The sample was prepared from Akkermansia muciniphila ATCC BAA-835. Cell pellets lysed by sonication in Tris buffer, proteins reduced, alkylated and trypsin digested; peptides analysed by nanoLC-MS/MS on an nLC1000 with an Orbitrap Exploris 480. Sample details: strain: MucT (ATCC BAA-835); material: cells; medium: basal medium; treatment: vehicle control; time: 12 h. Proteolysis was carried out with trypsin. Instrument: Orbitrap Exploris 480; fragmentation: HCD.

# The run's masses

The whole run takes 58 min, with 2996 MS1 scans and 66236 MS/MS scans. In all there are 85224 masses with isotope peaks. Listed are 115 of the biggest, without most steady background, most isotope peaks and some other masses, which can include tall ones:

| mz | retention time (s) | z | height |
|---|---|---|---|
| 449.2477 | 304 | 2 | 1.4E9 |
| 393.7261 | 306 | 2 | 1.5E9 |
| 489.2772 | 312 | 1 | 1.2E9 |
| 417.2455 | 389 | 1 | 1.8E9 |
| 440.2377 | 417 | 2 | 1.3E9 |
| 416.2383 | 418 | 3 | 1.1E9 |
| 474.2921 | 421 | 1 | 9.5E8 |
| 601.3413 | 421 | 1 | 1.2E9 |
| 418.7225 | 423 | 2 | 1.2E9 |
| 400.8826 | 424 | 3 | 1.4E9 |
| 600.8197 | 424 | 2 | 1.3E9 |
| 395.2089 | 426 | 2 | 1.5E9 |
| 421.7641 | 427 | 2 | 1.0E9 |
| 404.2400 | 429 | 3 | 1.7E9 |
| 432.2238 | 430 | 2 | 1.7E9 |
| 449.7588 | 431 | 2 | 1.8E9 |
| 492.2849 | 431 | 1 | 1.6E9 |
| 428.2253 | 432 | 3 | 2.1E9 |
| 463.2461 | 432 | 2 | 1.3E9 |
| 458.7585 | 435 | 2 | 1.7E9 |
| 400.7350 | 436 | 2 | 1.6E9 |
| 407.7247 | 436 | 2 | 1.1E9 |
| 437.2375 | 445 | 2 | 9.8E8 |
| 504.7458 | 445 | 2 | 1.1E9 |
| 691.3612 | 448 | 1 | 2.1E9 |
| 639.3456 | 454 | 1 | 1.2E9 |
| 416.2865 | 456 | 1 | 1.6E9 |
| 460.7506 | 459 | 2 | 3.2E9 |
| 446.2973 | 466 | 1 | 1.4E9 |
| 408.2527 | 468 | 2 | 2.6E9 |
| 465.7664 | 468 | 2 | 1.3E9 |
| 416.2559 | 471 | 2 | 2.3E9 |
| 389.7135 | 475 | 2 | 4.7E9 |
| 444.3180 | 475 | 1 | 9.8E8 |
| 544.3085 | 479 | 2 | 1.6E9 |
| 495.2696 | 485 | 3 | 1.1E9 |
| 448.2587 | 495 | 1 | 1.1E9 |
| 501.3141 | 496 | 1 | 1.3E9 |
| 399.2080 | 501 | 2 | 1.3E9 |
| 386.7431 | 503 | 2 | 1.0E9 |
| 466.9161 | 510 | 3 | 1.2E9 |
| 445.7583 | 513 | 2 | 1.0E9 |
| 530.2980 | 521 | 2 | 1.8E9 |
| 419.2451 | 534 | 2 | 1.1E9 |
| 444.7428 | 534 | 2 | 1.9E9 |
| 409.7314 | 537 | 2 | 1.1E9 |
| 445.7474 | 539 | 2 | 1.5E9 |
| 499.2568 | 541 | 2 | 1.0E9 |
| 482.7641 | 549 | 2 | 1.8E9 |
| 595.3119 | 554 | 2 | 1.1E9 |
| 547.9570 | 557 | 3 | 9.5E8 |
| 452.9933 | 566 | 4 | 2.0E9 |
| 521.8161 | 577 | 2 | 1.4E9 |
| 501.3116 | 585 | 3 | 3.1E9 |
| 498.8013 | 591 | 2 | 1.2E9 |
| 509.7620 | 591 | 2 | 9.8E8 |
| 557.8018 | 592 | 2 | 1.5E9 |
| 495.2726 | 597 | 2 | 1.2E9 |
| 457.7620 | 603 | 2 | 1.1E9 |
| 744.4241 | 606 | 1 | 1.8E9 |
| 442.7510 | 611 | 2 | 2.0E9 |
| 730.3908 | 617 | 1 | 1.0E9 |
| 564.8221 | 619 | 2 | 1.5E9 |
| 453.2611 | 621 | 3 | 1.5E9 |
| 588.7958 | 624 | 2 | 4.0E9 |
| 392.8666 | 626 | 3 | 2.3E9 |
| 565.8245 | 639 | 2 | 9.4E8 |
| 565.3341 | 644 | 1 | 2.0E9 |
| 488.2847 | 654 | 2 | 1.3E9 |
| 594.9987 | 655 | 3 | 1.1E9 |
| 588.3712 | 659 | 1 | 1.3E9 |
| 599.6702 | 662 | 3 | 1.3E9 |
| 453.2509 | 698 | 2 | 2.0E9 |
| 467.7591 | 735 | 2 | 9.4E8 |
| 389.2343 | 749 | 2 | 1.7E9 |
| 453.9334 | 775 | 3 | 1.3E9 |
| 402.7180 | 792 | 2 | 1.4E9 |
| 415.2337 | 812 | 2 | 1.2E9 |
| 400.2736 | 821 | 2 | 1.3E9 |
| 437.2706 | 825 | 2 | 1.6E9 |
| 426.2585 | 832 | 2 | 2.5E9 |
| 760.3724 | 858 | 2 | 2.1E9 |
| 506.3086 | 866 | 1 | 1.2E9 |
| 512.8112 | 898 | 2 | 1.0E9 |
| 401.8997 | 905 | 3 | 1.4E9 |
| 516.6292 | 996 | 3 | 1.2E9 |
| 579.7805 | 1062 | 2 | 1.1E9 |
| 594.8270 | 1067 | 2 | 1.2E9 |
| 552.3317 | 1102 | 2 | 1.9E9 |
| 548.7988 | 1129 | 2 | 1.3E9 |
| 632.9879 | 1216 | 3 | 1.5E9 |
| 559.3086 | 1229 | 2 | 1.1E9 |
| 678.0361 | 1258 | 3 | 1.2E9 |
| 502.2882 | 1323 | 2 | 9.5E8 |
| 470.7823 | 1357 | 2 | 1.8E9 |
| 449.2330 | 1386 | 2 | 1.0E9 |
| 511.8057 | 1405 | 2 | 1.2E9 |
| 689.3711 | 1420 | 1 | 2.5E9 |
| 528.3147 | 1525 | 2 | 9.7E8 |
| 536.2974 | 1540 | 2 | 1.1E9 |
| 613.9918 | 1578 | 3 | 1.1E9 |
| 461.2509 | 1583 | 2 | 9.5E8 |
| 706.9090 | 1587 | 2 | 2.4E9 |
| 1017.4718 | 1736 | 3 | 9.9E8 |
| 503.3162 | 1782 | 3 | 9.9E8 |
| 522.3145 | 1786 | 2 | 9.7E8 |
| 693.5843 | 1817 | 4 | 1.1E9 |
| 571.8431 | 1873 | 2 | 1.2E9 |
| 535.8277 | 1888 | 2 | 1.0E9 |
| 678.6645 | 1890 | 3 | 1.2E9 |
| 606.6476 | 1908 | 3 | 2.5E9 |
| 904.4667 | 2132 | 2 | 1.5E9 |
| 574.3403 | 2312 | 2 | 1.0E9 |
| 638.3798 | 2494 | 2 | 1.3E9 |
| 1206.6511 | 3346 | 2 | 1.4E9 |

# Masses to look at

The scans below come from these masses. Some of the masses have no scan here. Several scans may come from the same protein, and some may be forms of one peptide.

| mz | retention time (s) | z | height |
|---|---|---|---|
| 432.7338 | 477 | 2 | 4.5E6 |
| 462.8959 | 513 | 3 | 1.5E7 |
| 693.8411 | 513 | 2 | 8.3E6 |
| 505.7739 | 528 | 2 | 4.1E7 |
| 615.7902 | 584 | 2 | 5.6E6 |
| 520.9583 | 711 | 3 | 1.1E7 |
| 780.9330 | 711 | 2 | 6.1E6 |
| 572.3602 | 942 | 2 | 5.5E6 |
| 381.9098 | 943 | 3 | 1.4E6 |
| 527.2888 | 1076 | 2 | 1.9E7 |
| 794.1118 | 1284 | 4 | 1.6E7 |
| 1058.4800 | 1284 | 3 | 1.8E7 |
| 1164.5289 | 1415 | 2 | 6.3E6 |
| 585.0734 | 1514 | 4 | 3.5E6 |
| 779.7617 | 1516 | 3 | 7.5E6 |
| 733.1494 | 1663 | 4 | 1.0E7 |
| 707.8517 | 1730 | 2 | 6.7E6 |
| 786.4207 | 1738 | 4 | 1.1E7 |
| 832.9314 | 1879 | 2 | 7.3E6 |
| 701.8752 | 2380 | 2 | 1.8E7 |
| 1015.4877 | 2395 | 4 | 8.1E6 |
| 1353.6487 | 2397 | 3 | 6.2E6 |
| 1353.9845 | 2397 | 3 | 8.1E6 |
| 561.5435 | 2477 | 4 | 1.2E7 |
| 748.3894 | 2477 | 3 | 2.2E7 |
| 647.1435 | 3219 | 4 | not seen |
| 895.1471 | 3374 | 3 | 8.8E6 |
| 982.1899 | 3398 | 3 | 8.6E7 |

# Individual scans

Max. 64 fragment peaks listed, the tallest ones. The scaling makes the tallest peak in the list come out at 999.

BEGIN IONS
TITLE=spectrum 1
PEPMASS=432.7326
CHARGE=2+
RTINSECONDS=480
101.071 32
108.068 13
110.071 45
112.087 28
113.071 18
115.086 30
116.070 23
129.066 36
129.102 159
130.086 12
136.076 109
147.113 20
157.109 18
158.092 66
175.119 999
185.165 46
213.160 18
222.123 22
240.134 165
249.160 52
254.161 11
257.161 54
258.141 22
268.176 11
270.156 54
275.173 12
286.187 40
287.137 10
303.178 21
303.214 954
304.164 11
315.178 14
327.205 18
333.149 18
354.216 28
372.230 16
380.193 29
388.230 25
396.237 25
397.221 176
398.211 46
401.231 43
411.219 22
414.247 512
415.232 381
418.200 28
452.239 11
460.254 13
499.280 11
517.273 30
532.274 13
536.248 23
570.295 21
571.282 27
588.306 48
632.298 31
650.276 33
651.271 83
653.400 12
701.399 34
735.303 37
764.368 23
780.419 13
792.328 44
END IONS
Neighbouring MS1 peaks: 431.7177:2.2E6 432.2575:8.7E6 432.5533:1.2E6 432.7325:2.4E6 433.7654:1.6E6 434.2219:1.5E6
Candidates:
1. YLQNAQK (prob. 0.90)
Source protein: Squalene-hopene cyclase-like protein (Amuc_1987, B2UNT2)
Matched peaks: 101.071 = immonium Q, 129.102 = y1-H2O, 130.086 = y1-NH3, 136.076 = immonium Y, 147.113 = y1, 249.160 = a2, 257.161 = y2-H2O, 258.141 = y2-NH3, 275.173 = y2, 460.254 = y4, 571.282 = y5-NH3, 588.306 = y5, 701.399 = y6

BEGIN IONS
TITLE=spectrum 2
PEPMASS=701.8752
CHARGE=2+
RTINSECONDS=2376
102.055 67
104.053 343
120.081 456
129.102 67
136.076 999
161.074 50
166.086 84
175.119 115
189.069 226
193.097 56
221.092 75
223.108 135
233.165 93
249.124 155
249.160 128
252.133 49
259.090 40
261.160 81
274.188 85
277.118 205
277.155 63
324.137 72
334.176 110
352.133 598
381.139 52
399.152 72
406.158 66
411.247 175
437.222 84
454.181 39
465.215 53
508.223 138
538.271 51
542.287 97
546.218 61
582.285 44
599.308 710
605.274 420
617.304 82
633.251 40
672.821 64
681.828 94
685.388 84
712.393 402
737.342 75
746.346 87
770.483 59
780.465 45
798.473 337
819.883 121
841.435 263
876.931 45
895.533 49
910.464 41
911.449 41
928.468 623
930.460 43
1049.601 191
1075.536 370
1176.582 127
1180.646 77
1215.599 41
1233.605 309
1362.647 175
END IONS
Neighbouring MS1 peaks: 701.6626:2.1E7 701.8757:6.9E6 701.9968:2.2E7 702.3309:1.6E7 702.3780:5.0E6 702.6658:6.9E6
Candidates:
1. KLTGGLDLPPGMGF (prob. 0.90)
Source protein: Nucleoid-associated protein Amuc_1227 (Amuc_1227, B2URG7)
Matched peaks: 104.053 = immonium M, 120.081 = immonium F, 166.086 = y1, 223.108 = y2, 252.133 = int(PPG), 508.223 = y5, 605.274 = y6, 685.388 = b7, 770.483 = a8, 780.465 = b8-H2O, 798.473 = b8, 895.533 = b9, 928.468 = y9-H2O, 1049.601 = b11, 1180.646 = b12
Probably co-isolated: MGYLFEEGTFSEIGMHVR, 3+, precursor 701.66. Ions: 175.119 = y1, 189.069 = b2, 274.188 = y2, 352.133 = b3, 411.247 = y3, 465.215 = b4, 542.287 = y4, 599.308 = y5, 712.393 = y6, 841.435 = y7, 1075.536 = y9, 1176.582 = y10, 1233.605 = y11, 1362.647 = y12

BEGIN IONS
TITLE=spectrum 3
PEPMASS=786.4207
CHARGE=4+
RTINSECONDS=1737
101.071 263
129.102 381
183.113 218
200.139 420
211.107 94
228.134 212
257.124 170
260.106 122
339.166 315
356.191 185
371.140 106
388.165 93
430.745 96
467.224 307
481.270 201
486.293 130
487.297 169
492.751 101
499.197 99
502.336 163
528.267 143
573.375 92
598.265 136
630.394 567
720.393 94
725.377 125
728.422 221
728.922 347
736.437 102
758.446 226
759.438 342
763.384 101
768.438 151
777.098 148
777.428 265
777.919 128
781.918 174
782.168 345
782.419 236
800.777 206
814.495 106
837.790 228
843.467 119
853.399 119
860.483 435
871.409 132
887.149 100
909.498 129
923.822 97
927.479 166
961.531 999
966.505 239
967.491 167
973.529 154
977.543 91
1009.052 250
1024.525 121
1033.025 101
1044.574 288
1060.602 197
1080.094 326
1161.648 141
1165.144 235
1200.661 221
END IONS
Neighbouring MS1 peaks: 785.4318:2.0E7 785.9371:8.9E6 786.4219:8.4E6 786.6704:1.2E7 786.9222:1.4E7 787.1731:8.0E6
Candidates:
1. QVQQMQAGLAAAQEKLASQTVTTEGAGGKLK (prob. 0.99)
Source protein: Nucleoid-associated protein Amuc_1227 (Amuc_1227, B2URG7)
Matched peaks: 101.071 = a1, 129.102 = y1-H2O, 200.139 = a2, 211.107 = b2-NH3, 228.134 = b2, 257.124 = int(QQ), 260.106 = int(QM), 339.166 = b3-NH3, 356.191 = b3, 388.165 = int(QQM), 430.745 = y9 2+, 467.224 = b4-NH3, 481.270 = y10 2+, 502.336 = y5, 573.375 = y6, 598.265 = b5-NH3, 630.394 = y7, 720.393 = y22 3+, 759.438 = y8, 777.098 = y24 3+, 777.428 = y24 3+ 13C, 781.918 = prec-H2O 4+, 782.168 = prec-NH3 4+, 782.419 = prec-NH3 4+ 13C, 800.777 = y25 3+, 843.467 = y26 3+, 853.399 = b8-H2O, 860.483 = y9, 871.409 = b8, 887.149 = y27 3+, 909.498 = y18 2+, 927.479 = b18 2+, 961.531 = y10, 973.529 = y19 2+, 1009.052 = y20 2+, 1033.025 = b20-H2O 2+, 1044.574 = y21 2+, 1060.602 = y11, 1080.094 = y22 2+, 1161.648 = y12, 1165.144 = y24 2+, 1200.661 = y25 2+

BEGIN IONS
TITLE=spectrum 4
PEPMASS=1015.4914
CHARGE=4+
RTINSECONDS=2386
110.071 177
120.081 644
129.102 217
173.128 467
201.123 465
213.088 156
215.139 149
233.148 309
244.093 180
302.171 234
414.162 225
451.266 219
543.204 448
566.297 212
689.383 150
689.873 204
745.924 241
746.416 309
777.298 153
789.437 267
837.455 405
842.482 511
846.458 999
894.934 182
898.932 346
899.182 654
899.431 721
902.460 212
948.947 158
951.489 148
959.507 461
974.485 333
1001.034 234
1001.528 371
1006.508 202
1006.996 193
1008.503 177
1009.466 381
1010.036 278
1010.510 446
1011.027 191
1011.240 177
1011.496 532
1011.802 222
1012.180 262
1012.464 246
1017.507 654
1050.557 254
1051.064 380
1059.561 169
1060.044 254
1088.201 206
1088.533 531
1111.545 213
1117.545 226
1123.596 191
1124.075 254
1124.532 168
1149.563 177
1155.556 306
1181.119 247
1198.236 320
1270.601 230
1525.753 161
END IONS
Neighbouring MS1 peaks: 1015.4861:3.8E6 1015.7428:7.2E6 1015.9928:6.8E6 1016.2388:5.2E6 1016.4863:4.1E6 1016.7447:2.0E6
Candidates:
1. SILHDAELRIQTLSNPETVQDKTDTDEPDSNEFSLT (prob. 0.99)
Source protein: Exodeoxyribonuclease 7 small subunit (xseB, B2UMV0)
Matched peaks: 110.071 = immonium H, 120.081 = immonium F, 173.128 = a2, 201.123 = b2, 213.088 = int(PD), 215.139 = y2-H2O, 233.148 = y2, 244.093 = int(QD), 302.171 = y3-H2O, 414.162 = int(PDSN), 451.266 = b4, 543.204 = int(PDSNE), 566.297 = b5, 689.383 = b12 2+, 745.924 = b13 2+, 789.437 = b14 2+, 837.455 = b15-H2O 2+, 846.458 = b15 2+, 902.460 = b24 3+, 959.507 = b17 2+, 974.485 = b26 3+, 1001.034 = b18-H2O 2+, 1001.528 = b18-NH3 2+, 1009.466 = y9, 1010.036 = b18 2+, 1011.240 = prec-NH3 4+, 1011.496 = prec-NH3 4+ 13C, 1017.507 = b27 3+, 1050.557 = b19-H2O 2+, 1051.064 = b19-NH3 2+, 1059.561 = b19 2+, 1088.201 = b29 3+, 1088.533 = b29 3+ 13C, 1123.596 = b20 2+, 1181.119 = b21 2+, 1198.236 = b32 3+, 1525.753 = b27 2+

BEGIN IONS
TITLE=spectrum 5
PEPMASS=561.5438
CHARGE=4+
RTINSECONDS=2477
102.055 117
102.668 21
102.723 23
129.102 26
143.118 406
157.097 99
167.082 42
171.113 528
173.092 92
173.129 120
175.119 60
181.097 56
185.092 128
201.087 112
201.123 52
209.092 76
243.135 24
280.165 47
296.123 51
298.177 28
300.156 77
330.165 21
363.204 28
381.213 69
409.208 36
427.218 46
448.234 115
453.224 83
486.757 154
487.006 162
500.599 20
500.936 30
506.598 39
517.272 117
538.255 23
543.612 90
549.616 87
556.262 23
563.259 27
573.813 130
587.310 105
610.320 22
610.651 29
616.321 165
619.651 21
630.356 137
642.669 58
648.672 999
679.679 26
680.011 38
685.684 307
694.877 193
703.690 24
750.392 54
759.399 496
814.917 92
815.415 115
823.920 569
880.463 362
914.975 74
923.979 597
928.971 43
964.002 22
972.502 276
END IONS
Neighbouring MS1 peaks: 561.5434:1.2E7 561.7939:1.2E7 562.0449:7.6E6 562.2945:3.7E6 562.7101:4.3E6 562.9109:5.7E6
Candidates:
1. VAEPSLEEELLKWRDAAMR (prob. 0.99)
Source protein: Protein GrpE (grpE, B2UL08)
Matched peaks: 102.055 = immonium E, 143.118 = a2, 157.097 = int(PS-CO), 167.082 = int(PS-H2O), 171.113 = b2, 173.092 = int(AE-CO), 173.129 = int(SL-CO), 175.119 = y1, 185.092 = int(PS), 201.087 = int(AE), 201.123 = int(SL), 243.135 = int(LE), 280.165 = int(PSL-H2O), 298.177 = int(PSL), 300.156 = b3, 330.165 = int(SLE), 427.218 = int(EPSL), 448.234 = y4, 453.224 = y7 2+, 486.757 = y16 4+, 487.006 = y16 4+ 13C, 506.598 = y12 3+, 517.272 = y8 2+, 549.616 = y13 3+, 556.262 = int(PSLEE), 563.259 = y5, 573.813 = y9 2+, 587.310 = y14 3+, 616.321 = y15 3+, 630.356 = y10 2+, 648.672 = y16 3+, 694.877 = y11 2+, 750.392 = y12-H2O 2+, 759.399 = y12 2+, 814.917 = y13-H2O 2+, 815.415 = y13-H2O 2+ 13C, 823.920 = y13 2+, 880.463 = y14 2+, 914.975 = y15-H2O 2+, 923.979 = y15 2+, 972.502 = y16 2+

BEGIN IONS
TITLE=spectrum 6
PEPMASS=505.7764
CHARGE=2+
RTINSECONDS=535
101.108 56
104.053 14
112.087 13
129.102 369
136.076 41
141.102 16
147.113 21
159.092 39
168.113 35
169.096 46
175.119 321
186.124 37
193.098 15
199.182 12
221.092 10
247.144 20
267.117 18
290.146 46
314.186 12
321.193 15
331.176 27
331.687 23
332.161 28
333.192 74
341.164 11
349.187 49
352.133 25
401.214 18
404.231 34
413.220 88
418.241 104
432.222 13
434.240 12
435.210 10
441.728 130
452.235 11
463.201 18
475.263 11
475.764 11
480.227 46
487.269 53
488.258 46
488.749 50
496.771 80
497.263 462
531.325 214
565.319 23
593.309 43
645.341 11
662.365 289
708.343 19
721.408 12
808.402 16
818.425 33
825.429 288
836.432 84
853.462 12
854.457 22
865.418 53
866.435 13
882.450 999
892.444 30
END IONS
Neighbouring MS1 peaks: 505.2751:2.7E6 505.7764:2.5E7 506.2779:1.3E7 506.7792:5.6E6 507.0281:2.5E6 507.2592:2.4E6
Candidates:
1. KGYMLKDR (prob. 0.99)
Source protein: Protein GrpE (grpE, B2UL08)
Matched peaks: 101.108 = a1, 104.053 = immonium M, 112.087 = immonium R-NH3, 136.076 = immonium Y, 168.113 = b2-H2O, 169.096 = b2-NH3, 175.119 = y1, 186.124 = b2, 193.098 = int(GY-CO), 221.092 = int(GY), 290.146 = y2, 321.193 = a3, 331.176 = b3-H2O, 331.687 = y5 2+, 332.161 = b3-NH3, 349.187 = b3, 352.133 = int(GYM), 401.214 = y3-NH3, 413.220 = y6 2+, 418.241 = y3, 441.728 = y7 2+, 452.235 = a4, 463.201 = b4-NH3, 480.227 = b4, 496.771 = prec-H2O 2+, 497.263 = prec-NH3 2+, 531.325 = y4, 565.319 = a5, 593.309 = b5, 645.341 = y5-NH3, 662.365 = y5, 721.408 = b6, 808.402 = y6-NH3, 818.425 = b7-H2O, 825.429 = y6, 836.432 = b7, 865.418 = y7-NH3, 882.450 = y7

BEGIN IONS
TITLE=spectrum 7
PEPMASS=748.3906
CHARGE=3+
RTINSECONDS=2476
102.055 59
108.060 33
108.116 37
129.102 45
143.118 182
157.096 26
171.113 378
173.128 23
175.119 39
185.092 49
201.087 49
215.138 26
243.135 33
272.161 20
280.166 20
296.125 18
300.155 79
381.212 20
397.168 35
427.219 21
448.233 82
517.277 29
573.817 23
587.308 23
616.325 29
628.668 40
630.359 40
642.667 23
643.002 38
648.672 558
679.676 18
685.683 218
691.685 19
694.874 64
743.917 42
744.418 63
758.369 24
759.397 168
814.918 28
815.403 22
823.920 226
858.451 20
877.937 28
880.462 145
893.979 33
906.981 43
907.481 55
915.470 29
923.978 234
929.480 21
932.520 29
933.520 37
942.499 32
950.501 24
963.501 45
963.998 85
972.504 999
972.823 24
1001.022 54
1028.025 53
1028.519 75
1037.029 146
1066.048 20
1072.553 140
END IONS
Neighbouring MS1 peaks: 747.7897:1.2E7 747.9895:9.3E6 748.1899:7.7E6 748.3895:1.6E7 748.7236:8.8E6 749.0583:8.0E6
The same neutral mass as scan 5, at another charge and at about the same time. The peaks in common include that scan's y10 2+, y11 2+, y12 2+, y13 2+, y14 2+, y15 2+, y16 2+ and y16 3+.
Candidates:
1. VAEPSLEEELLKWRDAAMR (prob. 0.99)
Source protein: Protein GrpE (grpE, B2UL08)
Matched peaks: 102.055 = immonium E, 143.118 = a2, 157.096 = int(PS-CO), 171.113 = b2, 175.119 = y1, 185.092 = int(PS), 201.087 = int(AE), 215.138 = int(LE-CO), 243.135 = int(LE), 272.161 = a3, 300.155 = b3, 427.219 = int(EPSL), 448.233 = y4, 517.277 = y8 2+, 573.817 = y9 2+, 630.359 = y10 2+, 648.672 = y16 3+, 691.685 = y17 3+, 694.874 = y11 2+, 759.397 = y12 2+, 814.918 = y13-H2O 2+, 815.403 = y13-NH3 2+, 823.920 = y13 2+, 880.462 = y14 2+, 915.470 = y15-NH3 2+, 923.978 = y15 2+, 963.501 = y16-H2O 2+, 963.998 = y16-NH3 2+, 972.504 = y16 2+, 1028.025 = y17-H2O 2+, 1028.519 = y17-NH3 2+, 1037.029 = y17 2+, 1072.553 = y18 2+

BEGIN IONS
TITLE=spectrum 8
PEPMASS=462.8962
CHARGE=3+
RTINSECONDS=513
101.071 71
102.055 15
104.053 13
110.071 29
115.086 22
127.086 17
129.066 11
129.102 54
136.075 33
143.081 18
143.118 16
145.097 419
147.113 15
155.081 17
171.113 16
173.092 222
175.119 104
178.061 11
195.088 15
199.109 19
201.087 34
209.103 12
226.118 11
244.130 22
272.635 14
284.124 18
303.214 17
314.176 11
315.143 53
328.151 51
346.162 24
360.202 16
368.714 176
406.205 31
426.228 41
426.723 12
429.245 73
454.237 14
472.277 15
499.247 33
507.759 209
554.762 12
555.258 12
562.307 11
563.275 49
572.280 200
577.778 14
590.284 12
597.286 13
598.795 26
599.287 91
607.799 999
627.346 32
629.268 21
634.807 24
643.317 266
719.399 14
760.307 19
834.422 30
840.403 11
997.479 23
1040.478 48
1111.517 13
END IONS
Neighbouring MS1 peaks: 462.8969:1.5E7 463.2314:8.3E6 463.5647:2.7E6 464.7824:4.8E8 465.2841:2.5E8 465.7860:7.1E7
Candidates:
1. TAAEYDNYRKR (prob. 0.99)
Source protein: Protein GrpE (grpE, B2UL08)
Matched peaks: 102.055 = immonium E, 115.086 = int(AA-CO), 136.075 = immonium Y, 143.081 = int(AA), 145.097 = a2, 155.081 = b2-H2O, 173.092 = b2, 175.119 = y1, 201.087 = int(AE), 226.118 = b3-H2O, 244.130 = b3, 303.214 = y2, 360.202 = y5-NH3 2+, 368.714 = y5 2+, 426.228 = y6 2+, 499.247 = y7-NH3 2+, 507.759 = y7 2+, 562.307 = int(NYRK), 563.275 = y8-H2O 2+, 572.280 = y8 2+, 598.795 = y9-H2O 2+, 599.287 = y9-NH3 2+, 607.799 = y9 2+, 634.807 = y10-NH3 2+, 643.317 = y10 2+, 719.399 = y5-NH3, 834.422 = y6-NH3, 997.479 = y7-NH3

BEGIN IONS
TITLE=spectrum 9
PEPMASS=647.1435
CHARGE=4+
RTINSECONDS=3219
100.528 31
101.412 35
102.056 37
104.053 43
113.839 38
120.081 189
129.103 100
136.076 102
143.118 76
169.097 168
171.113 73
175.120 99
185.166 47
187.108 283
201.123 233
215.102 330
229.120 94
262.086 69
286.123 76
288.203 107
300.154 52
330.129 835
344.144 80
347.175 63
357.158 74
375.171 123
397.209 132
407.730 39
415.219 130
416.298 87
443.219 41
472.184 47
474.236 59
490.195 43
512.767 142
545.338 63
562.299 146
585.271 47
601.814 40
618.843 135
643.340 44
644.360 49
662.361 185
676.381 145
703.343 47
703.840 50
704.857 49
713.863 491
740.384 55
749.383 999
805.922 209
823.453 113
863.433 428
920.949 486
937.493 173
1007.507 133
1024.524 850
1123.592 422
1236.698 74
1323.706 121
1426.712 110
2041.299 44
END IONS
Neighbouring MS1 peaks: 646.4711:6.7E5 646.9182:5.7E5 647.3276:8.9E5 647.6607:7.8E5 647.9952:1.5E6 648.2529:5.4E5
Candidates: none found
Seems to contain ions of: VDDIACSLVSNFMEKLR, 3+, precursor 647.33. Ions: 175.120 = y1, 215.102 = b2, 288.203 = y2, 330.129 = b3, 416.298 = y3, 545.338 = y4, 676.381 = y5, 823.453 = y6, 937.493 = y7, 1024.524 = y8, 1123.592 = y9, 1323.706 = y11, 1426.712 = y12

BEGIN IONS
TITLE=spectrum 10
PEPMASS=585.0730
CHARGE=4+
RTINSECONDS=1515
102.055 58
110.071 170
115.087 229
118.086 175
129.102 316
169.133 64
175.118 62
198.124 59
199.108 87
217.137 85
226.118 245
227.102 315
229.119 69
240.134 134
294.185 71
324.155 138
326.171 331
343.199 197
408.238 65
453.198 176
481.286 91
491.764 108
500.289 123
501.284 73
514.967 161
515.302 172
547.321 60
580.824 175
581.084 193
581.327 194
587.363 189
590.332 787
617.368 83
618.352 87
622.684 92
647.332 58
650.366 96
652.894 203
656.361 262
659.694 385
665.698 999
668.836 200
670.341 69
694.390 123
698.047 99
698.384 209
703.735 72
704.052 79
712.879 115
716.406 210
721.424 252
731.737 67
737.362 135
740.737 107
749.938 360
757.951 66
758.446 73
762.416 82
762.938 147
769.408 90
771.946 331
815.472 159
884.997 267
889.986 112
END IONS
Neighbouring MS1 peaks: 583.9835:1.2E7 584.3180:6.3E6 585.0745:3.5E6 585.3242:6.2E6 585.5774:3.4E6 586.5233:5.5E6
Candidates:
1. DRLLRPANVVVAHTPEPEPQV (prob. 0.99)
Source protein: Protein GrpE (grpE, B2UL08)
Matched peaks: 102.055 = immonium E, 110.071 = immonium H, 118.086 = y1, 198.124 = int(PQ-CO), 199.108 = int(TP), 226.118 = int(PQ), 227.102 = int(PE), 229.119 = y2-NH3, 324.155 = int(PEP), 326.171 = y3-NH3, 343.199 = y3, 453.198 = int(PEPE), 481.286 = b13 3+, 514.967 = b14 3+, 515.302 = b14 3+ 13C, 547.321 = b15 3+, 590.332 = b16 3+, 622.684 = b17 3+, 652.894 = b12 2+, 665.698 = b18 3+, 698.047 = b19 3+, 698.384 = b19 3+ 13C, 721.424 = b13 2+, 740.737 = b20 3+, 762.938 = b14-H2O 2+, 771.946 = b14 2+, 884.997 = b16 2+

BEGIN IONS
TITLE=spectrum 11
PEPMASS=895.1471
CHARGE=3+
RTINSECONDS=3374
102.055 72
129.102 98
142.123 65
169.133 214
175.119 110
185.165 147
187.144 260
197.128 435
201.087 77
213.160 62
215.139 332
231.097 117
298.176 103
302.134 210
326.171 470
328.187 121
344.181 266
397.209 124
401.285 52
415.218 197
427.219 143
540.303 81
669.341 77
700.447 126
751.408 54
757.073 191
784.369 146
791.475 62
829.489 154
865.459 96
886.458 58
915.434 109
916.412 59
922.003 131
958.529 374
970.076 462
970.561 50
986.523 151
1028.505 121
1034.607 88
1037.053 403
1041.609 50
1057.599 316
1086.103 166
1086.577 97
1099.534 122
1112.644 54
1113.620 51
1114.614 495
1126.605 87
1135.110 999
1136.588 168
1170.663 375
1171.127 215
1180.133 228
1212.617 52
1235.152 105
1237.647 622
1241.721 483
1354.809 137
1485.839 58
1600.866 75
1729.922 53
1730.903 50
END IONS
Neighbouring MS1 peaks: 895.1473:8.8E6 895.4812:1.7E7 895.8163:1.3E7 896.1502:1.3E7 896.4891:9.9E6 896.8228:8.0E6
Candidates:
1. LTEAPVTELEDMIALVEEGNKLIR (prob. 0.99)
Source protein: Exodeoxyribonuclease 7 small subunit (xseB, B2UMV0)
Matched peaks: 102.055 = immonium E, 175.119 = y1, 185.165 = int(LV-CO), 187.144 = a2, 197.128 = b2-H2O, 201.087 = int(EA), 213.160 = int(LV), 215.139 = b2, 231.097 = int(TE), 298.176 = int(PVT), 302.134 = int(TEA), 326.171 = b3-H2O, 344.181 = b3, 397.209 = b4-H2O, 401.285 = y3, 415.218 = b4, 427.219 = int(PVTE), 540.303 = int(PVTEL), 669.341 = int(PVTELE), 700.447 = y6, 829.489 = y7, 865.459 = y15 2+, 922.003 = y16 2+, 958.529 = y8, 986.523 = y17 2+, 1037.053 = y18 2+, 1057.599 = y9, 1086.577 = y19 2+, 1126.605 = y20-NH3 2+, 1135.110 = y20 2+, 1235.152 = y22 2+, 1241.721 = y11, 1354.809 = y12, 1485.839 = y13, 1600.866 = y14, 1729.922 = y15

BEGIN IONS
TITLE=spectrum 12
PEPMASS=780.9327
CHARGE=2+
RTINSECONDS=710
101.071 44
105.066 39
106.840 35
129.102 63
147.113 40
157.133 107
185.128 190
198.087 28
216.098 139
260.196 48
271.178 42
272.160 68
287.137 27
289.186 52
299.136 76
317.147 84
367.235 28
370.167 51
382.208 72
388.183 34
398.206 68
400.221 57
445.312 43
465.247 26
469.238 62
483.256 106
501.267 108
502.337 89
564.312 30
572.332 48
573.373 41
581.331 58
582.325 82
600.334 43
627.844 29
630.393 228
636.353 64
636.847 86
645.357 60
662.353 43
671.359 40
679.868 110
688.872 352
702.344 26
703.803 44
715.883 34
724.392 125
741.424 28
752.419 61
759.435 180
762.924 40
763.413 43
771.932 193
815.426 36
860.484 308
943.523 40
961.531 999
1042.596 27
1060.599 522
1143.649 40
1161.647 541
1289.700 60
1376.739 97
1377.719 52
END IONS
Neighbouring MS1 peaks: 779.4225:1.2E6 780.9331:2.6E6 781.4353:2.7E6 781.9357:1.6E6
Against scan 3, the neutral mass is about 1581.80 Da lighter. The peaks in common include scan 3's y5, y6, y7, y8, y9, y10, y11 and y12.
Candidates:
1. LASQTVTTEGAGGKLK (prob. 0.99)
Source protein: Nucleoid-associated protein Amuc_1227 (Amuc_1227, B2URG7)
Matched peaks: 101.071 = immonium Q, 129.102 = y1-H2O, 147.113 = y1, 157.133 = a2, 185.128 = b2, 198.087 = int(SQ-H2O), 216.098 = int(SQ), 260.196 = y2, 272.160 = b3, 287.137 = int(ASQ), 299.136 = int(SQT-H2O), 317.147 = int(SQT), 382.208 = b4-H2O, 388.183 = int(ASQT), 400.221 = b4, 445.312 = y4, 483.256 = b5-H2O, 501.267 = b5, 502.337 = y5, 573.373 = y6, 581.331 = y12 2+, 582.325 = b6-H2O, 600.334 = b6, 630.393 = y7, 636.353 = y13-H2O 2+, 636.847 = y13-NH3 2+, 645.357 = y13 2+, 679.868 = y14-H2O 2+, 688.872 = y14 2+, 715.883 = y15-NH3 2+, 724.392 = y15 2+, 741.424 = y8-H2O, 759.435 = y8, 771.932 = prec-H2O 2+, 860.484 = y9, 943.523 = y10-H2O, 961.531 = y10, 1042.596 = y11-H2O, 1060.599 = y11, 1161.647 = y12, 1289.700 = y13, 1376.739 = y14

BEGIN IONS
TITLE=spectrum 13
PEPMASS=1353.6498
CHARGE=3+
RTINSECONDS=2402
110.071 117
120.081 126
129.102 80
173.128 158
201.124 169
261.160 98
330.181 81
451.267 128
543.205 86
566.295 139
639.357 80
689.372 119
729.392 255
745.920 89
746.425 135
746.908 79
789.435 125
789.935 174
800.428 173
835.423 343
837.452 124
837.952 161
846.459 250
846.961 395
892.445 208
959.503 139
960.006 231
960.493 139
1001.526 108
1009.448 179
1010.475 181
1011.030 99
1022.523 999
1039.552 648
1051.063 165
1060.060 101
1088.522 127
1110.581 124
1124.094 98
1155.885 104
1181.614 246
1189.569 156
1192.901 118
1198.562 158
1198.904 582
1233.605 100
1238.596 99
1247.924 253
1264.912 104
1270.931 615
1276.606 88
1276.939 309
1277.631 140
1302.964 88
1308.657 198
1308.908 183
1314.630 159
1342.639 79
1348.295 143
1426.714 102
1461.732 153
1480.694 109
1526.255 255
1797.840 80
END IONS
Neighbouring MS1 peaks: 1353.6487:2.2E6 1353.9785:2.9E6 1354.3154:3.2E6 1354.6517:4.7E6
The same neutral mass as scan 4, in a different charge state and at about the same time. Recurring here: that scan's b4, b5, b12 2+, b13 2+, b14 2+, b15 2+, b17 2+ and y9.
Candidates:
1. SILHDAELRIQTLSNPETVQDKTDTDEPDSNEFSLT (prob. 0.90)
Source protein: Exodeoxyribonuclease 7 small subunit (xseB, B2UMV0)
Matched peaks: 110.071 = immonium H, 120.081 = immonium F, 173.128 = a2, 201.124 = b2, 451.267 = b4, 566.295 = b5, 689.372 = b12 2+, 745.920 = b13 2+, 746.425 = b13 2+ 13C, 789.435 = b14 2+, 789.935 = b14 2+ 13C, 837.452 = b15-H2O 2+, 837.952 = b15-NH3 2+, 846.459 = b15 2+, 846.961 = b15 2+ 13C, 959.503 = b17 2+, 960.006 = b17 2+ 13C, 1001.526 = b18-NH3 2+, 1009.448 = y9

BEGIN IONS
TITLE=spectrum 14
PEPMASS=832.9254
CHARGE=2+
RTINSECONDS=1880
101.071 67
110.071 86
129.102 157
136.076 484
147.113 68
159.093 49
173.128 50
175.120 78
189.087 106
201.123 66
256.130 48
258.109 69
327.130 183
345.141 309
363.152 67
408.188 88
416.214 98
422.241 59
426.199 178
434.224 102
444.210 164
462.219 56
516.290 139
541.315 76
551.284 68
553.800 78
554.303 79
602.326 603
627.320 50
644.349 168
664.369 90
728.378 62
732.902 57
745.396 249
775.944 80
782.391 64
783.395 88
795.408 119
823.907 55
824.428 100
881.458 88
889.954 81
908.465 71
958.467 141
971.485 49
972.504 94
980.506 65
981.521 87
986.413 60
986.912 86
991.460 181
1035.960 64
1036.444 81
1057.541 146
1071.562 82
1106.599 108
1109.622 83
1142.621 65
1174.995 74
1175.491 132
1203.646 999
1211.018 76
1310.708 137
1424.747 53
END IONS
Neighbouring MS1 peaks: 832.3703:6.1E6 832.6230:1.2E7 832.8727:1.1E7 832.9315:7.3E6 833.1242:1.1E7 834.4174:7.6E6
Candidates:
1. TSSSVPPQVELMYVK (prob. 0.90)
Source protein: Squalene-hopene cyclase-like protein (Amuc_1987, B2UNT2)
Matched peaks: 101.071 = immonium Q, 129.102 = y1-H2O, 136.076 = immonium Y, 147.113 = y1, 189.087 = b2, 258.109 = b3-H2O, 345.141 = b4-H2O, 363.152 = b4, 422.241 = int(VPPQ), 434.224 = a5, 444.210 = b5-H2O, 462.219 = b5, 551.284 = int(PPQVE), 553.800 = y9 2+, 554.303 = y9 2+ 13C, 602.326 = y10 2+, 664.369 = int(PPQVEL), 1106.599 = y9, 1203.646 = y10

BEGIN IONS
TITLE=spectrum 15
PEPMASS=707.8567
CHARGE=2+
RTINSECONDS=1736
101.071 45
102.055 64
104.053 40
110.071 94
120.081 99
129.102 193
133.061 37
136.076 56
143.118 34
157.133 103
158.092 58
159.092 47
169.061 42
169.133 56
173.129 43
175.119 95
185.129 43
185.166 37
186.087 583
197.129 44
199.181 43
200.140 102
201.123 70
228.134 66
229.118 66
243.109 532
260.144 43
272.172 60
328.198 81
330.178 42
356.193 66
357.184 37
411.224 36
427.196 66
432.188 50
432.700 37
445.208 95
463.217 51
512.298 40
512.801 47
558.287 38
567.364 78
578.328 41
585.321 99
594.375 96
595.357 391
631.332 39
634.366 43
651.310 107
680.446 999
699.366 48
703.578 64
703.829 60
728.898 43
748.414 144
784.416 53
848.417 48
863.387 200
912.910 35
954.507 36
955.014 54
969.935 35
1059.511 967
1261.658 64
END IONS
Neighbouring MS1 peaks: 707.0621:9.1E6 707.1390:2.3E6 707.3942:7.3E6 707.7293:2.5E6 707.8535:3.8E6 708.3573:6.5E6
Candidates:
1. NAGIPVPDEAFER (prob. 0.90)
Source protein: Squalene-hopene cyclase-like protein (Amuc_1987, B2UNT2)
Matched peaks: 102.055 = immonium E, 120.081 = immonium F, 158.092 = a2, 169.061 = b2-NH3, 175.119 = y1, 186.087 = b2, 243.109 = b3, 328.198 = a4, 356.193 = b4, 651.310 = y5, 863.387 = y7, 1059.511 = y9

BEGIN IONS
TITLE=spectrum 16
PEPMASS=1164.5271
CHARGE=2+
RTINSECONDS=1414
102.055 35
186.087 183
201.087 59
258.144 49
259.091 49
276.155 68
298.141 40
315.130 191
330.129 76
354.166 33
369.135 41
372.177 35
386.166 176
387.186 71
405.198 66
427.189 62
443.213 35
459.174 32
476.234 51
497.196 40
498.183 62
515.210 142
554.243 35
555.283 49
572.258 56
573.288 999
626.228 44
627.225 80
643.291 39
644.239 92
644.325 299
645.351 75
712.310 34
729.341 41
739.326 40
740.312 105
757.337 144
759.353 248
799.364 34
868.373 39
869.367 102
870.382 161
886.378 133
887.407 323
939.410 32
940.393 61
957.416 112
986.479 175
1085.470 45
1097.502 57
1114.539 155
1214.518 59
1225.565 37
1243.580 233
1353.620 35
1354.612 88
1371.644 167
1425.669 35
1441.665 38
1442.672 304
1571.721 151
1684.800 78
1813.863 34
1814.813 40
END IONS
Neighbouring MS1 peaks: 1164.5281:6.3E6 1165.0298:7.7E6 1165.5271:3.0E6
Candidates:
1. NAEAEELEAQEQVQDAPAEEK (prob. 0.99)
Source protein: Protein GrpE (grpE, B2UL08)
Matched peaks: 102.055 = immonium E, 186.087 = b2, 201.087 = int(AE), 258.144 = y2-H2O, 259.091 = int(EE), 276.155 = y2, 298.141 = int(PAE), 315.130 = b3, 330.129 = int(EAE), 354.166 = int(EEL-H2O), 372.177 = int(EEL), 386.166 = b4, 387.186 = y3-H2O, 405.198 = y3, 443.213 = int(AEEL), 459.174 = int(EAEE), 476.234 = y4, 497.196 = b5-H2O, 498.183 = b5-NH3, 515.210 = b5, 555.283 = y5-H2O, 573.288 = y5, 627.225 = b6-NH3, 644.325 = y6, 729.341 = a7, 739.326 = b7-H2O, 740.312 = b7-NH3, 757.337 = b7, 759.353 = y7, 868.373 = b8-H2O, 870.382 = y8-NH3, 886.378 = b8, 887.407 = y8, 939.410 = b9-H2O, 940.393 = b9-NH3, 957.416 = b9, 986.479 = y9, 1085.470 = b10, 1097.502 = y10-NH3, 1114.539 = y10, 1214.518 = b11, 1225.565 = y11-H2O, 1243.580 = y11, 1353.620 = y12-H2O, 1354.612 = y12-NH3, 1371.644 = y12, 1442.672 = y13, 1571.721 = y14, 1684.800 = y15

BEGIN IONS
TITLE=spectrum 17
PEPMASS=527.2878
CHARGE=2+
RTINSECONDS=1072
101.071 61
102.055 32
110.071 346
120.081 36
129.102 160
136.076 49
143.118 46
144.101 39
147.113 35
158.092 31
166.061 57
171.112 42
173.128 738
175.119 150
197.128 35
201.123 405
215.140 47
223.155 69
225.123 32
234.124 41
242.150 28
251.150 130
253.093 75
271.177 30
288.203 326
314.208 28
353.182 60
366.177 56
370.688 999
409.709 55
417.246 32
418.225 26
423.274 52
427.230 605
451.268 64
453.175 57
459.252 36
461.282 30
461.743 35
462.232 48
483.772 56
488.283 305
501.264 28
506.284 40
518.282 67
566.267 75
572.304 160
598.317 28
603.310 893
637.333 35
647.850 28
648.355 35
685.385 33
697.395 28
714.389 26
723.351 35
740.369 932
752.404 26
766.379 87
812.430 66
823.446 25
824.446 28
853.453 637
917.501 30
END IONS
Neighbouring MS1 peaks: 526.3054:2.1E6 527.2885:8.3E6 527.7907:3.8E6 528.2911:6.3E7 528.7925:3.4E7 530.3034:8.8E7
Candidates:
1. SILHDAELR (prob. 0.99)
Source protein: Exodeoxyribonuclease 7 small subunit (xseB, B2UMV0)
Matched peaks: 102.055 = immonium E, 110.071 = immonium H, 158.092 = y1-NH3, 173.128 = a2, 175.119 = y1, 201.123 = b2, 223.155 = int(LH-CO), 251.150 = int(LH), 253.093 = int(HD), 271.177 = y2-NH3, 288.203 = y2, 314.208 = b3, 366.177 = int(LHD), 370.688 = y6 2+, 417.246 = y3, 418.225 = y7-H2O 2+, 423.274 = a4, 427.230 = y7 2+, 451.268 = b4, 453.175 = int(HDAE), 483.772 = y8 2+, 488.283 = y4, 518.282 = prec-H2O 2+, 603.310 = y5, 637.333 = b6, 740.369 = y6, 766.379 = b7, 853.453 = y7

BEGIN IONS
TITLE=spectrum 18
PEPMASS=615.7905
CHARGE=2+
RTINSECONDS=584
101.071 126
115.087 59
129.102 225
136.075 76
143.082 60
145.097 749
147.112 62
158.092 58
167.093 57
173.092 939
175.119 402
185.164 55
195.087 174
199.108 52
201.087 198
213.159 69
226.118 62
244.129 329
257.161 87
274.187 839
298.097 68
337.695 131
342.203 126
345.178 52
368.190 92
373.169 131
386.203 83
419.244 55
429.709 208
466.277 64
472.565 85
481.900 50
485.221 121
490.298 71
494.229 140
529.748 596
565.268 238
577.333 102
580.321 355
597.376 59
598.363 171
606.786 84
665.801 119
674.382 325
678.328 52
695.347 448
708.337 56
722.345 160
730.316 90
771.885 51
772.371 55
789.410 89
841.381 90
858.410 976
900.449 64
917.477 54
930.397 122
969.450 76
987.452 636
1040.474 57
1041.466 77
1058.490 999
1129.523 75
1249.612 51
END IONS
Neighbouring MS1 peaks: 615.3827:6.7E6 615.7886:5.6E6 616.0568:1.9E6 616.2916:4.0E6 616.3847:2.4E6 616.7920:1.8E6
Against scan 8, the neutral mass is about 156.10 Da lighter. The peaks in common include that scan's b2 and b3. Shifted by that mass, divided by the ion's charge: scan 8's y2 to 147.112 (y1 here), y7 2+ to 429.709 (y6 2+ here), y8 2+ to 494.229 (y7 2+ here), y9 2+ to 529.748 (y8 2+ here), y10 2+ to 565.268 (y9 2+ here).
Candidates:
1. TAAEYDNYRK (prob. 0.99)
Source protein: Protein GrpE (grpE, B2UL08)
Matched peaks: 115.087 = int(AA-CO), 129.102 = y1-H2O, 136.075 = immonium Y, 143.082 = int(AA), 145.097 = a2, 147.112 = y1, 173.092 = b2, 201.087 = int(AE), 226.118 = b3-H2O, 244.129 = b3, 345.178 = a4, 373.169 = b4, 429.709 = y6 2+, 466.277 = y3, 485.221 = y7-H2O 2+, 494.229 = y7 2+, 529.748 = y8 2+, 565.268 = y9 2+, 580.321 = y4, 606.786 = prec-H2O 2+, 695.347 = y5, 841.381 = y6-NH3, 858.410 = y6, 969.450 = y7-H2O, 987.452 = y7, 1040.474 = y8-H2O, 1041.466 = y8-NH3, 1058.490 = y8, 1129.523 = y9
Probably co-isolated: GHCSYNRKPSAELVQDPSGGTKK, 4+, precursor 615.56. Ions: 195.087 = b2, 298.097 = b3, 490.298 = y5, 577.333 = y6, 674.382 = y7, 789.410 = y8

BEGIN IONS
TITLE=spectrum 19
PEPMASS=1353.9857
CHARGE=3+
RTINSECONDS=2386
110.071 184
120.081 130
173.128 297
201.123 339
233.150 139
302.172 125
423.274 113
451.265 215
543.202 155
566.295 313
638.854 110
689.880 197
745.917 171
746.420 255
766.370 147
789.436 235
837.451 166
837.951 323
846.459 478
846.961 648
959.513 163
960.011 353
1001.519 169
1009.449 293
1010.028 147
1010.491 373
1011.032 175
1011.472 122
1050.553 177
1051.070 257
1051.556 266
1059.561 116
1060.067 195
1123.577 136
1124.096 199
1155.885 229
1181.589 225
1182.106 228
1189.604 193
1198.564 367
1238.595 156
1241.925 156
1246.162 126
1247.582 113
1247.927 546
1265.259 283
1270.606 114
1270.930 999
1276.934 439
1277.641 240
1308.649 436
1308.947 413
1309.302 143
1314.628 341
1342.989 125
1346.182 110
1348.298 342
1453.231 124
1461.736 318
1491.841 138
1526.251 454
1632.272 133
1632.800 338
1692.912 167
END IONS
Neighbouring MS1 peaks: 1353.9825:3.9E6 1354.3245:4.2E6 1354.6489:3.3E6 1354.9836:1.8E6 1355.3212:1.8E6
Compared with scan 4, the neutral mass is about 1.00 Da heavier. Recurring here: scan 4's b13 2+, b14 2+, b15 2+, b17 2+, b18 2+, b19 2+, y2 and y9. Moved by the same mass, divided by the ion's charge: that scan's b20 2+ to 1124.096, b27 2+ to 1526.251.
Candidates:
1. SILHDAELRIQTLSNPETVQ(+0.98)DKTDTDEPDSNEFSLT (prob. 0.65)
2. SILHDAELRIQTLSNPETVQDKTDTDEPDSNEFSLT with an M+1 precursor (prob. 0.15)
Source protein: Exodeoxyribonuclease 7 small subunit (xseB, B2UMV0), if the peptide is right
Matched peaks (best match): 110.071 = immonium H, 120.081 = immonium F, 173.128 = a2, 201.123 = b2, 233.150 = y2, 302.172 = y3-H2O, 423.274 = a4, 451.265 = b4, 543.202 = int(PDSNE), 566.295 = b5, 638.854 = b11 2+, 745.917 = b13 2+, 746.420 = b13 2+ 13C, 766.370 = b7, 789.436 = b14 2+, 837.451 = b15-H2O 2+, 837.951 = b15-NH3 2+, 846.459 = b15 2+, 846.961 = b15 2+ 13C, 959.513 = b17 2+, 960.011 = b17 2+ 13C, 1001.519 = b18-NH3 2+, 1009.449 = y9, 1010.028 = b18 2+, 1050.553 = b19-H2O 2+, 1051.070 = b19-NH3 2+, 1059.561 = b19 2+, 1060.067 = b19 2+ 13C, 1124.096 = b20 2+, 1181.589 = b21 2+, 1348.298 = prec-NH3 3+, 1453.231 = b26-NH3 2+, 1461.736 = b26 2+, 1526.251 = b27 2+, 1632.272 = b29 2+

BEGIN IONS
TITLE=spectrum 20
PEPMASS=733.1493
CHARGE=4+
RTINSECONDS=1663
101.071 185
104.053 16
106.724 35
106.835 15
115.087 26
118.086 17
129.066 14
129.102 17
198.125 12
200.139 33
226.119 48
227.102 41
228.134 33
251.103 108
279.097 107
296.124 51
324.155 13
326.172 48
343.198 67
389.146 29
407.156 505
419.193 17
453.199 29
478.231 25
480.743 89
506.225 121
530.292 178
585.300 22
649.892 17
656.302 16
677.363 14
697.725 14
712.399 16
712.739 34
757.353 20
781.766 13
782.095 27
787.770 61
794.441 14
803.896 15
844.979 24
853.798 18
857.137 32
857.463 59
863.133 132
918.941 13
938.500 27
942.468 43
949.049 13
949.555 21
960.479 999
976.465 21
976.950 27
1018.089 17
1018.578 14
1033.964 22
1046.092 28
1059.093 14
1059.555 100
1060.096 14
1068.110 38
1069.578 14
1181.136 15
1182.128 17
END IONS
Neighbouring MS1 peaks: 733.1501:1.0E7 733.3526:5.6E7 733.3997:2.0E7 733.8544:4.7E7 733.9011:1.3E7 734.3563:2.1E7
Compared with scan 10, this peptide measures about 592.31 Da heavier. Shared peaks include scan 10's y1 and y3. Moved by the same mass, divided by the ion's charge: scan 10's b12 2+ to 949.049 (b17 2+ here), b14 2+ to 1068.110 (b19 2+ here), b14 3+ to 712.399 (b19 3+ here), b16 2+ to 1181.136 (b21 2+ here), b16 3+ to 787.770 (b21 3+ here).
Candidates:
1. GYMLKDRLLRPANVVVAHTPEPEPQV (prob. 0.60)
Source protein: Protein GrpE (grpE, B2UL08), if the peptide is right
Matched peaks: 101.071 = immonium Q, 104.053 = immonium M, 118.086 = y1, 228.134 = y2-H2O, 324.155 = int(PEP), 326.172 = y3-NH3, 343.198 = y3, 453.199 = int(PEPE), 712.399 = b19 3+, 712.739 = b19 3+ 13C, 787.770 = b21 3+, 863.133 = b23 3+, 949.049 = b17 2+, 949.555 = b17 2+ 13C, 1059.093 = b19-H2O 2+, 1068.110 = b19 2+, 1181.136 = b21 2+

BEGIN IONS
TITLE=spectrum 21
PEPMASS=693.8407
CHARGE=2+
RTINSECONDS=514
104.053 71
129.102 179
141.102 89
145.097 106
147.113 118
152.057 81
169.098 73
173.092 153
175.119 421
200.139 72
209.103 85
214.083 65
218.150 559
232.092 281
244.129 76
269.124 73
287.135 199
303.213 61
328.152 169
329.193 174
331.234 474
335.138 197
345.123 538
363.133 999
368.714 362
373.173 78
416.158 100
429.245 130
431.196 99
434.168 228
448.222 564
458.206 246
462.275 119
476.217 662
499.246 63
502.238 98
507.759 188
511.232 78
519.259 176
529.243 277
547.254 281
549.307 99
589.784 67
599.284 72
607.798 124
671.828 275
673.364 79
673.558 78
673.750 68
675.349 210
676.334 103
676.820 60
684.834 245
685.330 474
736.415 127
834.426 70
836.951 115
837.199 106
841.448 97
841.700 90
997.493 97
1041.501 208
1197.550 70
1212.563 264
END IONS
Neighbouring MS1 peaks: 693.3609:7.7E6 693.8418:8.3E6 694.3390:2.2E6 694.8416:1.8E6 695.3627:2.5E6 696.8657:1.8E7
Same neutral mass as scan 8, at another charge and at about the same time. Shared peaks include scan 8's b2, b3, y1, y2, y5 2+, y7 2+ and y9 2+.
Candidates:
1. TAAEYDNYRKR (prob. 0.99)
Source protein: Protein GrpE (grpE, B2UL08)
Matched peaks: 145.097 = a2, 173.092 = b2, 175.119 = y1, 244.129 = b3, 303.213 = y2, 368.714 = y5 2+, 373.173 = b4, 499.246 = y7-NH3 2+, 507.759 = y7 2+, 599.284 = y9-NH3 2+, 607.798 = y9 2+, 684.834 = prec-H2O 2+, 685.330 = prec-NH3 2+, 736.415 = y5, 834.426 = y6-NH3, 997.493 = y7-NH3, 1212.563 = b10

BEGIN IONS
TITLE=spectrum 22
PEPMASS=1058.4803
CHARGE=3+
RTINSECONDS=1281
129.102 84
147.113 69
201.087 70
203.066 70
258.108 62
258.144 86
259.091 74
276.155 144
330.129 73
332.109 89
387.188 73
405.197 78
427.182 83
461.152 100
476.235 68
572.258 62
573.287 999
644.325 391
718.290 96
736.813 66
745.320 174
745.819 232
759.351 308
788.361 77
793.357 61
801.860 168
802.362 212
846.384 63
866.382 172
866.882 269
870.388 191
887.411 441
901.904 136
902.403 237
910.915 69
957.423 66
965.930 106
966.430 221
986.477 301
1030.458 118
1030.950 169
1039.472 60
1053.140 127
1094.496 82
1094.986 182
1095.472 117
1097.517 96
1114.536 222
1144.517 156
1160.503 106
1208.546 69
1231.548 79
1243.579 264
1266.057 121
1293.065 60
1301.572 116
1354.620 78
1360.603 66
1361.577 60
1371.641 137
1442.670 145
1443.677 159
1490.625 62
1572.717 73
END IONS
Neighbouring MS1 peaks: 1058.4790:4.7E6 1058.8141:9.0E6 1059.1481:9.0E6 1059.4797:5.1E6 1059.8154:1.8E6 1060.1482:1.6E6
Relative to scan 16, the neutral mass is about 845.38 Da heavier. The peaks in common include that scan's y6, y7, y8, y9, y10, y11, y12 and y13. Shifted by that mass: that scan's b3 to 1160.503 (b10 here), b4 to 1231.548 (b11 here).
Candidates:
1. SDEEKEKNAEAEELEAQEQVQDAPAEEK (prob. 0.99)
Source protein: Protein GrpE (grpE, B2UL08)
Matched peaks: 129.102 = y1-H2O, 147.113 = y1, 201.087 = int(AE), 203.066 = b2, 258.108 = int(QE), 258.144 = y2-H2O, 259.091 = int(EE), 276.155 = y2, 330.129 = int(EAE), 332.109 = b3, 387.188 = y3-H2O, 405.197 = y3, 427.182 = int(PAEE), 461.152 = b4, 476.235 = y4, 573.287 = y5, 644.325 = y6, 718.290 = b6, 745.320 = b13 2+, 745.819 = b13 2+ 13C, 759.351 = y7, 801.860 = b14 2+, 802.362 = b14 2+ 13C, 846.384 = b7, 866.382 = b15 2+, 866.882 = b15 2+ 13C, 870.388 = y8-NH3, 887.411 = y8, 901.904 = b16 2+, 902.403 = b16 2+ 13C, 957.423 = b17-NH3 2+, 965.930 = b17 2+, 966.430 = b17 2+ 13C, 986.477 = y9, 1030.458 = b18 2+, 1030.950 = b18 2+ 13C, 1097.517 = y10-NH3, 1114.536 = y10, 1160.503 = b10, 1231.548 = b11, 1243.579 = y11, 1354.620 = y12-NH3, 1371.641 = y12, 1442.670 = y13, 1443.677 = y13 13C

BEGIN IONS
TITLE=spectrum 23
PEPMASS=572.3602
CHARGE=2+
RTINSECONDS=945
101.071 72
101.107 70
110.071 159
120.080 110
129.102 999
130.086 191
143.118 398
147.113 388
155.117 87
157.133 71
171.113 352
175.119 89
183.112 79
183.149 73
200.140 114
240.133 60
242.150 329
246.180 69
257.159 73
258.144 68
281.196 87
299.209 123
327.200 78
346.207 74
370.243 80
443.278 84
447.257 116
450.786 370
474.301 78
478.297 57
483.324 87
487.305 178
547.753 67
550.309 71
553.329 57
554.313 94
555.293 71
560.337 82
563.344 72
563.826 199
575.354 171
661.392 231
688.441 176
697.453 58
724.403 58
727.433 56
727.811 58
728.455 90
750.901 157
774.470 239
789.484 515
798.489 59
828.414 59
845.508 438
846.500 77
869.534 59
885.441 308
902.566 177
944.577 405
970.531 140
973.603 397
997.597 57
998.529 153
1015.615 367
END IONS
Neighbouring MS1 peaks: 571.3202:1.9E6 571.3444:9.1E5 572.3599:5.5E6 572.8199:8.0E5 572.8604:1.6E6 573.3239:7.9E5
Candidates:
1. KAVALTLTAQK (prob. 0.99)
Source protein: Squalene-hopene cyclase-like protein (Amuc_1987, B2UNT2)
Matched peaks: 101.071 = immonium Q, 101.107 = a1, 129.102 = y1-H2O, 130.086 = y1-NH3, 147.113 = y1, 183.112 = b2-NH3, 200.140 = b2, 242.150 = int(AVA), 257.159 = y2-H2O, 258.144 = y2-NH3, 281.196 = b3-H2O, 299.209 = b3, 346.207 = y3, 370.243 = b4, 447.257 = y4, 483.324 = b5, 560.337 = y5, 563.344 = prec-H2O 2+, 661.392 = y6, 697.453 = b7, 774.470 = y7, 845.508 = y8, 869.534 = b9, 944.577 = y9, 997.597 = b10, 1015.615 = y10

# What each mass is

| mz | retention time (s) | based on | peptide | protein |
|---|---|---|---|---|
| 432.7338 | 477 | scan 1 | YLQNAQK | Squalene-hopene cyclase-like protein (B2UNT2) |
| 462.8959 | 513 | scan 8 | TAAEYDNYRKR | grpE |
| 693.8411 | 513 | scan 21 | TAAEYDNYRKR | grpE |
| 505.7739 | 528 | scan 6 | KGYMLKDR | grpE |
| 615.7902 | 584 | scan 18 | TAAEYDNYRK | grpE |
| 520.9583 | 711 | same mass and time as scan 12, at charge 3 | LASQTVTTEGAGGKLK | Amuc_1227 |
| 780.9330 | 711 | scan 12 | LASQTVTTEGAGGKLK | Amuc_1227 |
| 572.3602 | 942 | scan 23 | KAVALTLTAQK | Squalene-hopene cyclase-like protein (B2UNT2) |
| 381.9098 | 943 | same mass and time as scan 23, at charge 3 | KAVALTLTAQK | Squalene-hopene cyclase-like protein (B2UNT2) |
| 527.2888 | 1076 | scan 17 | SILHDAELR | xseB |
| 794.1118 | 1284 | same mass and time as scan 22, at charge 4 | SDEEKEKNAEAEELEAQEQVQDAPAEEK | grpE |
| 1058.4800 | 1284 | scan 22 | SDEEKEKNAEAEELEAQEQVQDAPAEEK | grpE |
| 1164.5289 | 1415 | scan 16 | NAEAEELEAQEQVQDAPAEEK | grpE |
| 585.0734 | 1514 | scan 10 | DRLLRPANVVVAHTPEPEPQV | grpE |
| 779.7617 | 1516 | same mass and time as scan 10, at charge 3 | DRLLRPANVVVAHTPEPEPQV | grpE |
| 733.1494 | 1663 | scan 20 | GYMLKDRLLRPANVVVAHTPEPEPQV (uncertain) | grpE, if the peptide is right |
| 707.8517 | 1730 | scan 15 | NAGIPVPDEAFER | Squalene-hopene cyclase-like protein (B2UNT2) |
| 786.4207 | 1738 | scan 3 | QVQQMQAGLAAAQEKLASQTVTTEGAGGKLK | Amuc_1227 |
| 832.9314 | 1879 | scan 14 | TSSSVPPQVELMYVK | Squalene-hopene cyclase-like protein (B2UNT2) |
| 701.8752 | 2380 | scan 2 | KLTGGLDLPPGMGF | Amuc_1227 |
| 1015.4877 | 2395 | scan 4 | SILHDAELRIQTLSNPETVQDKTDTDEPDSNEFSLT | xseB |
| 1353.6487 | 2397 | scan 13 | SILHDAELRIQTLSNPETVQDKTDTDEPDSNEFSLT | xseB |
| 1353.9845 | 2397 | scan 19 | SILHDAELRIQTLSNPETVQ(+0.98)DKTDTDEPDSNEFSLT (uncertain) | xseB, if the peptide is right |
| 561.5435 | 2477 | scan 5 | VAEPSLEEELLKWRDAAMR | grpE |
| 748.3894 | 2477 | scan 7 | VAEPSLEEELLKWRDAAMR | grpE |
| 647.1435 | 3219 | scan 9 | no label | - |
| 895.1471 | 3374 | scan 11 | LTEAPVTELEDMIALVEEGNKLIR | xseB |
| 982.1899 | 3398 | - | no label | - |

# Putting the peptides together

- Scans 1, 14, 15 and 23: 4 peptides of Squalene-hopene cyclase-like protein (Amuc_1987, B2UNT2). These scans cover residues 31-45, 49-55, 144-154 and 187-199 of its 333 residues.
- Scans 2, 3 and 12: 3 peptides of Nucleoid-associated protein Amuc_1227 (Amuc_1227, B2URG7). These scans cover residues 9-39 and 91-104 of its 104 residues.
- Scans 4, 11, 13 and 17: 3 peptides of Exodeoxyribonuclease 7 small subunit (xseB, B2UMV0). These scans cover residues 24-47 and 51-86 of its 86 residues. Scan 19 may belong here too.
- Scans 5, 6, 7, 8, 10, 16, 18, 21 and 22: 7 peptides of Protein GrpE (grpE, B2UL08). These scans cover residues 2-59 and 158-184 of its 184 residues. Scan 20 may belong here too.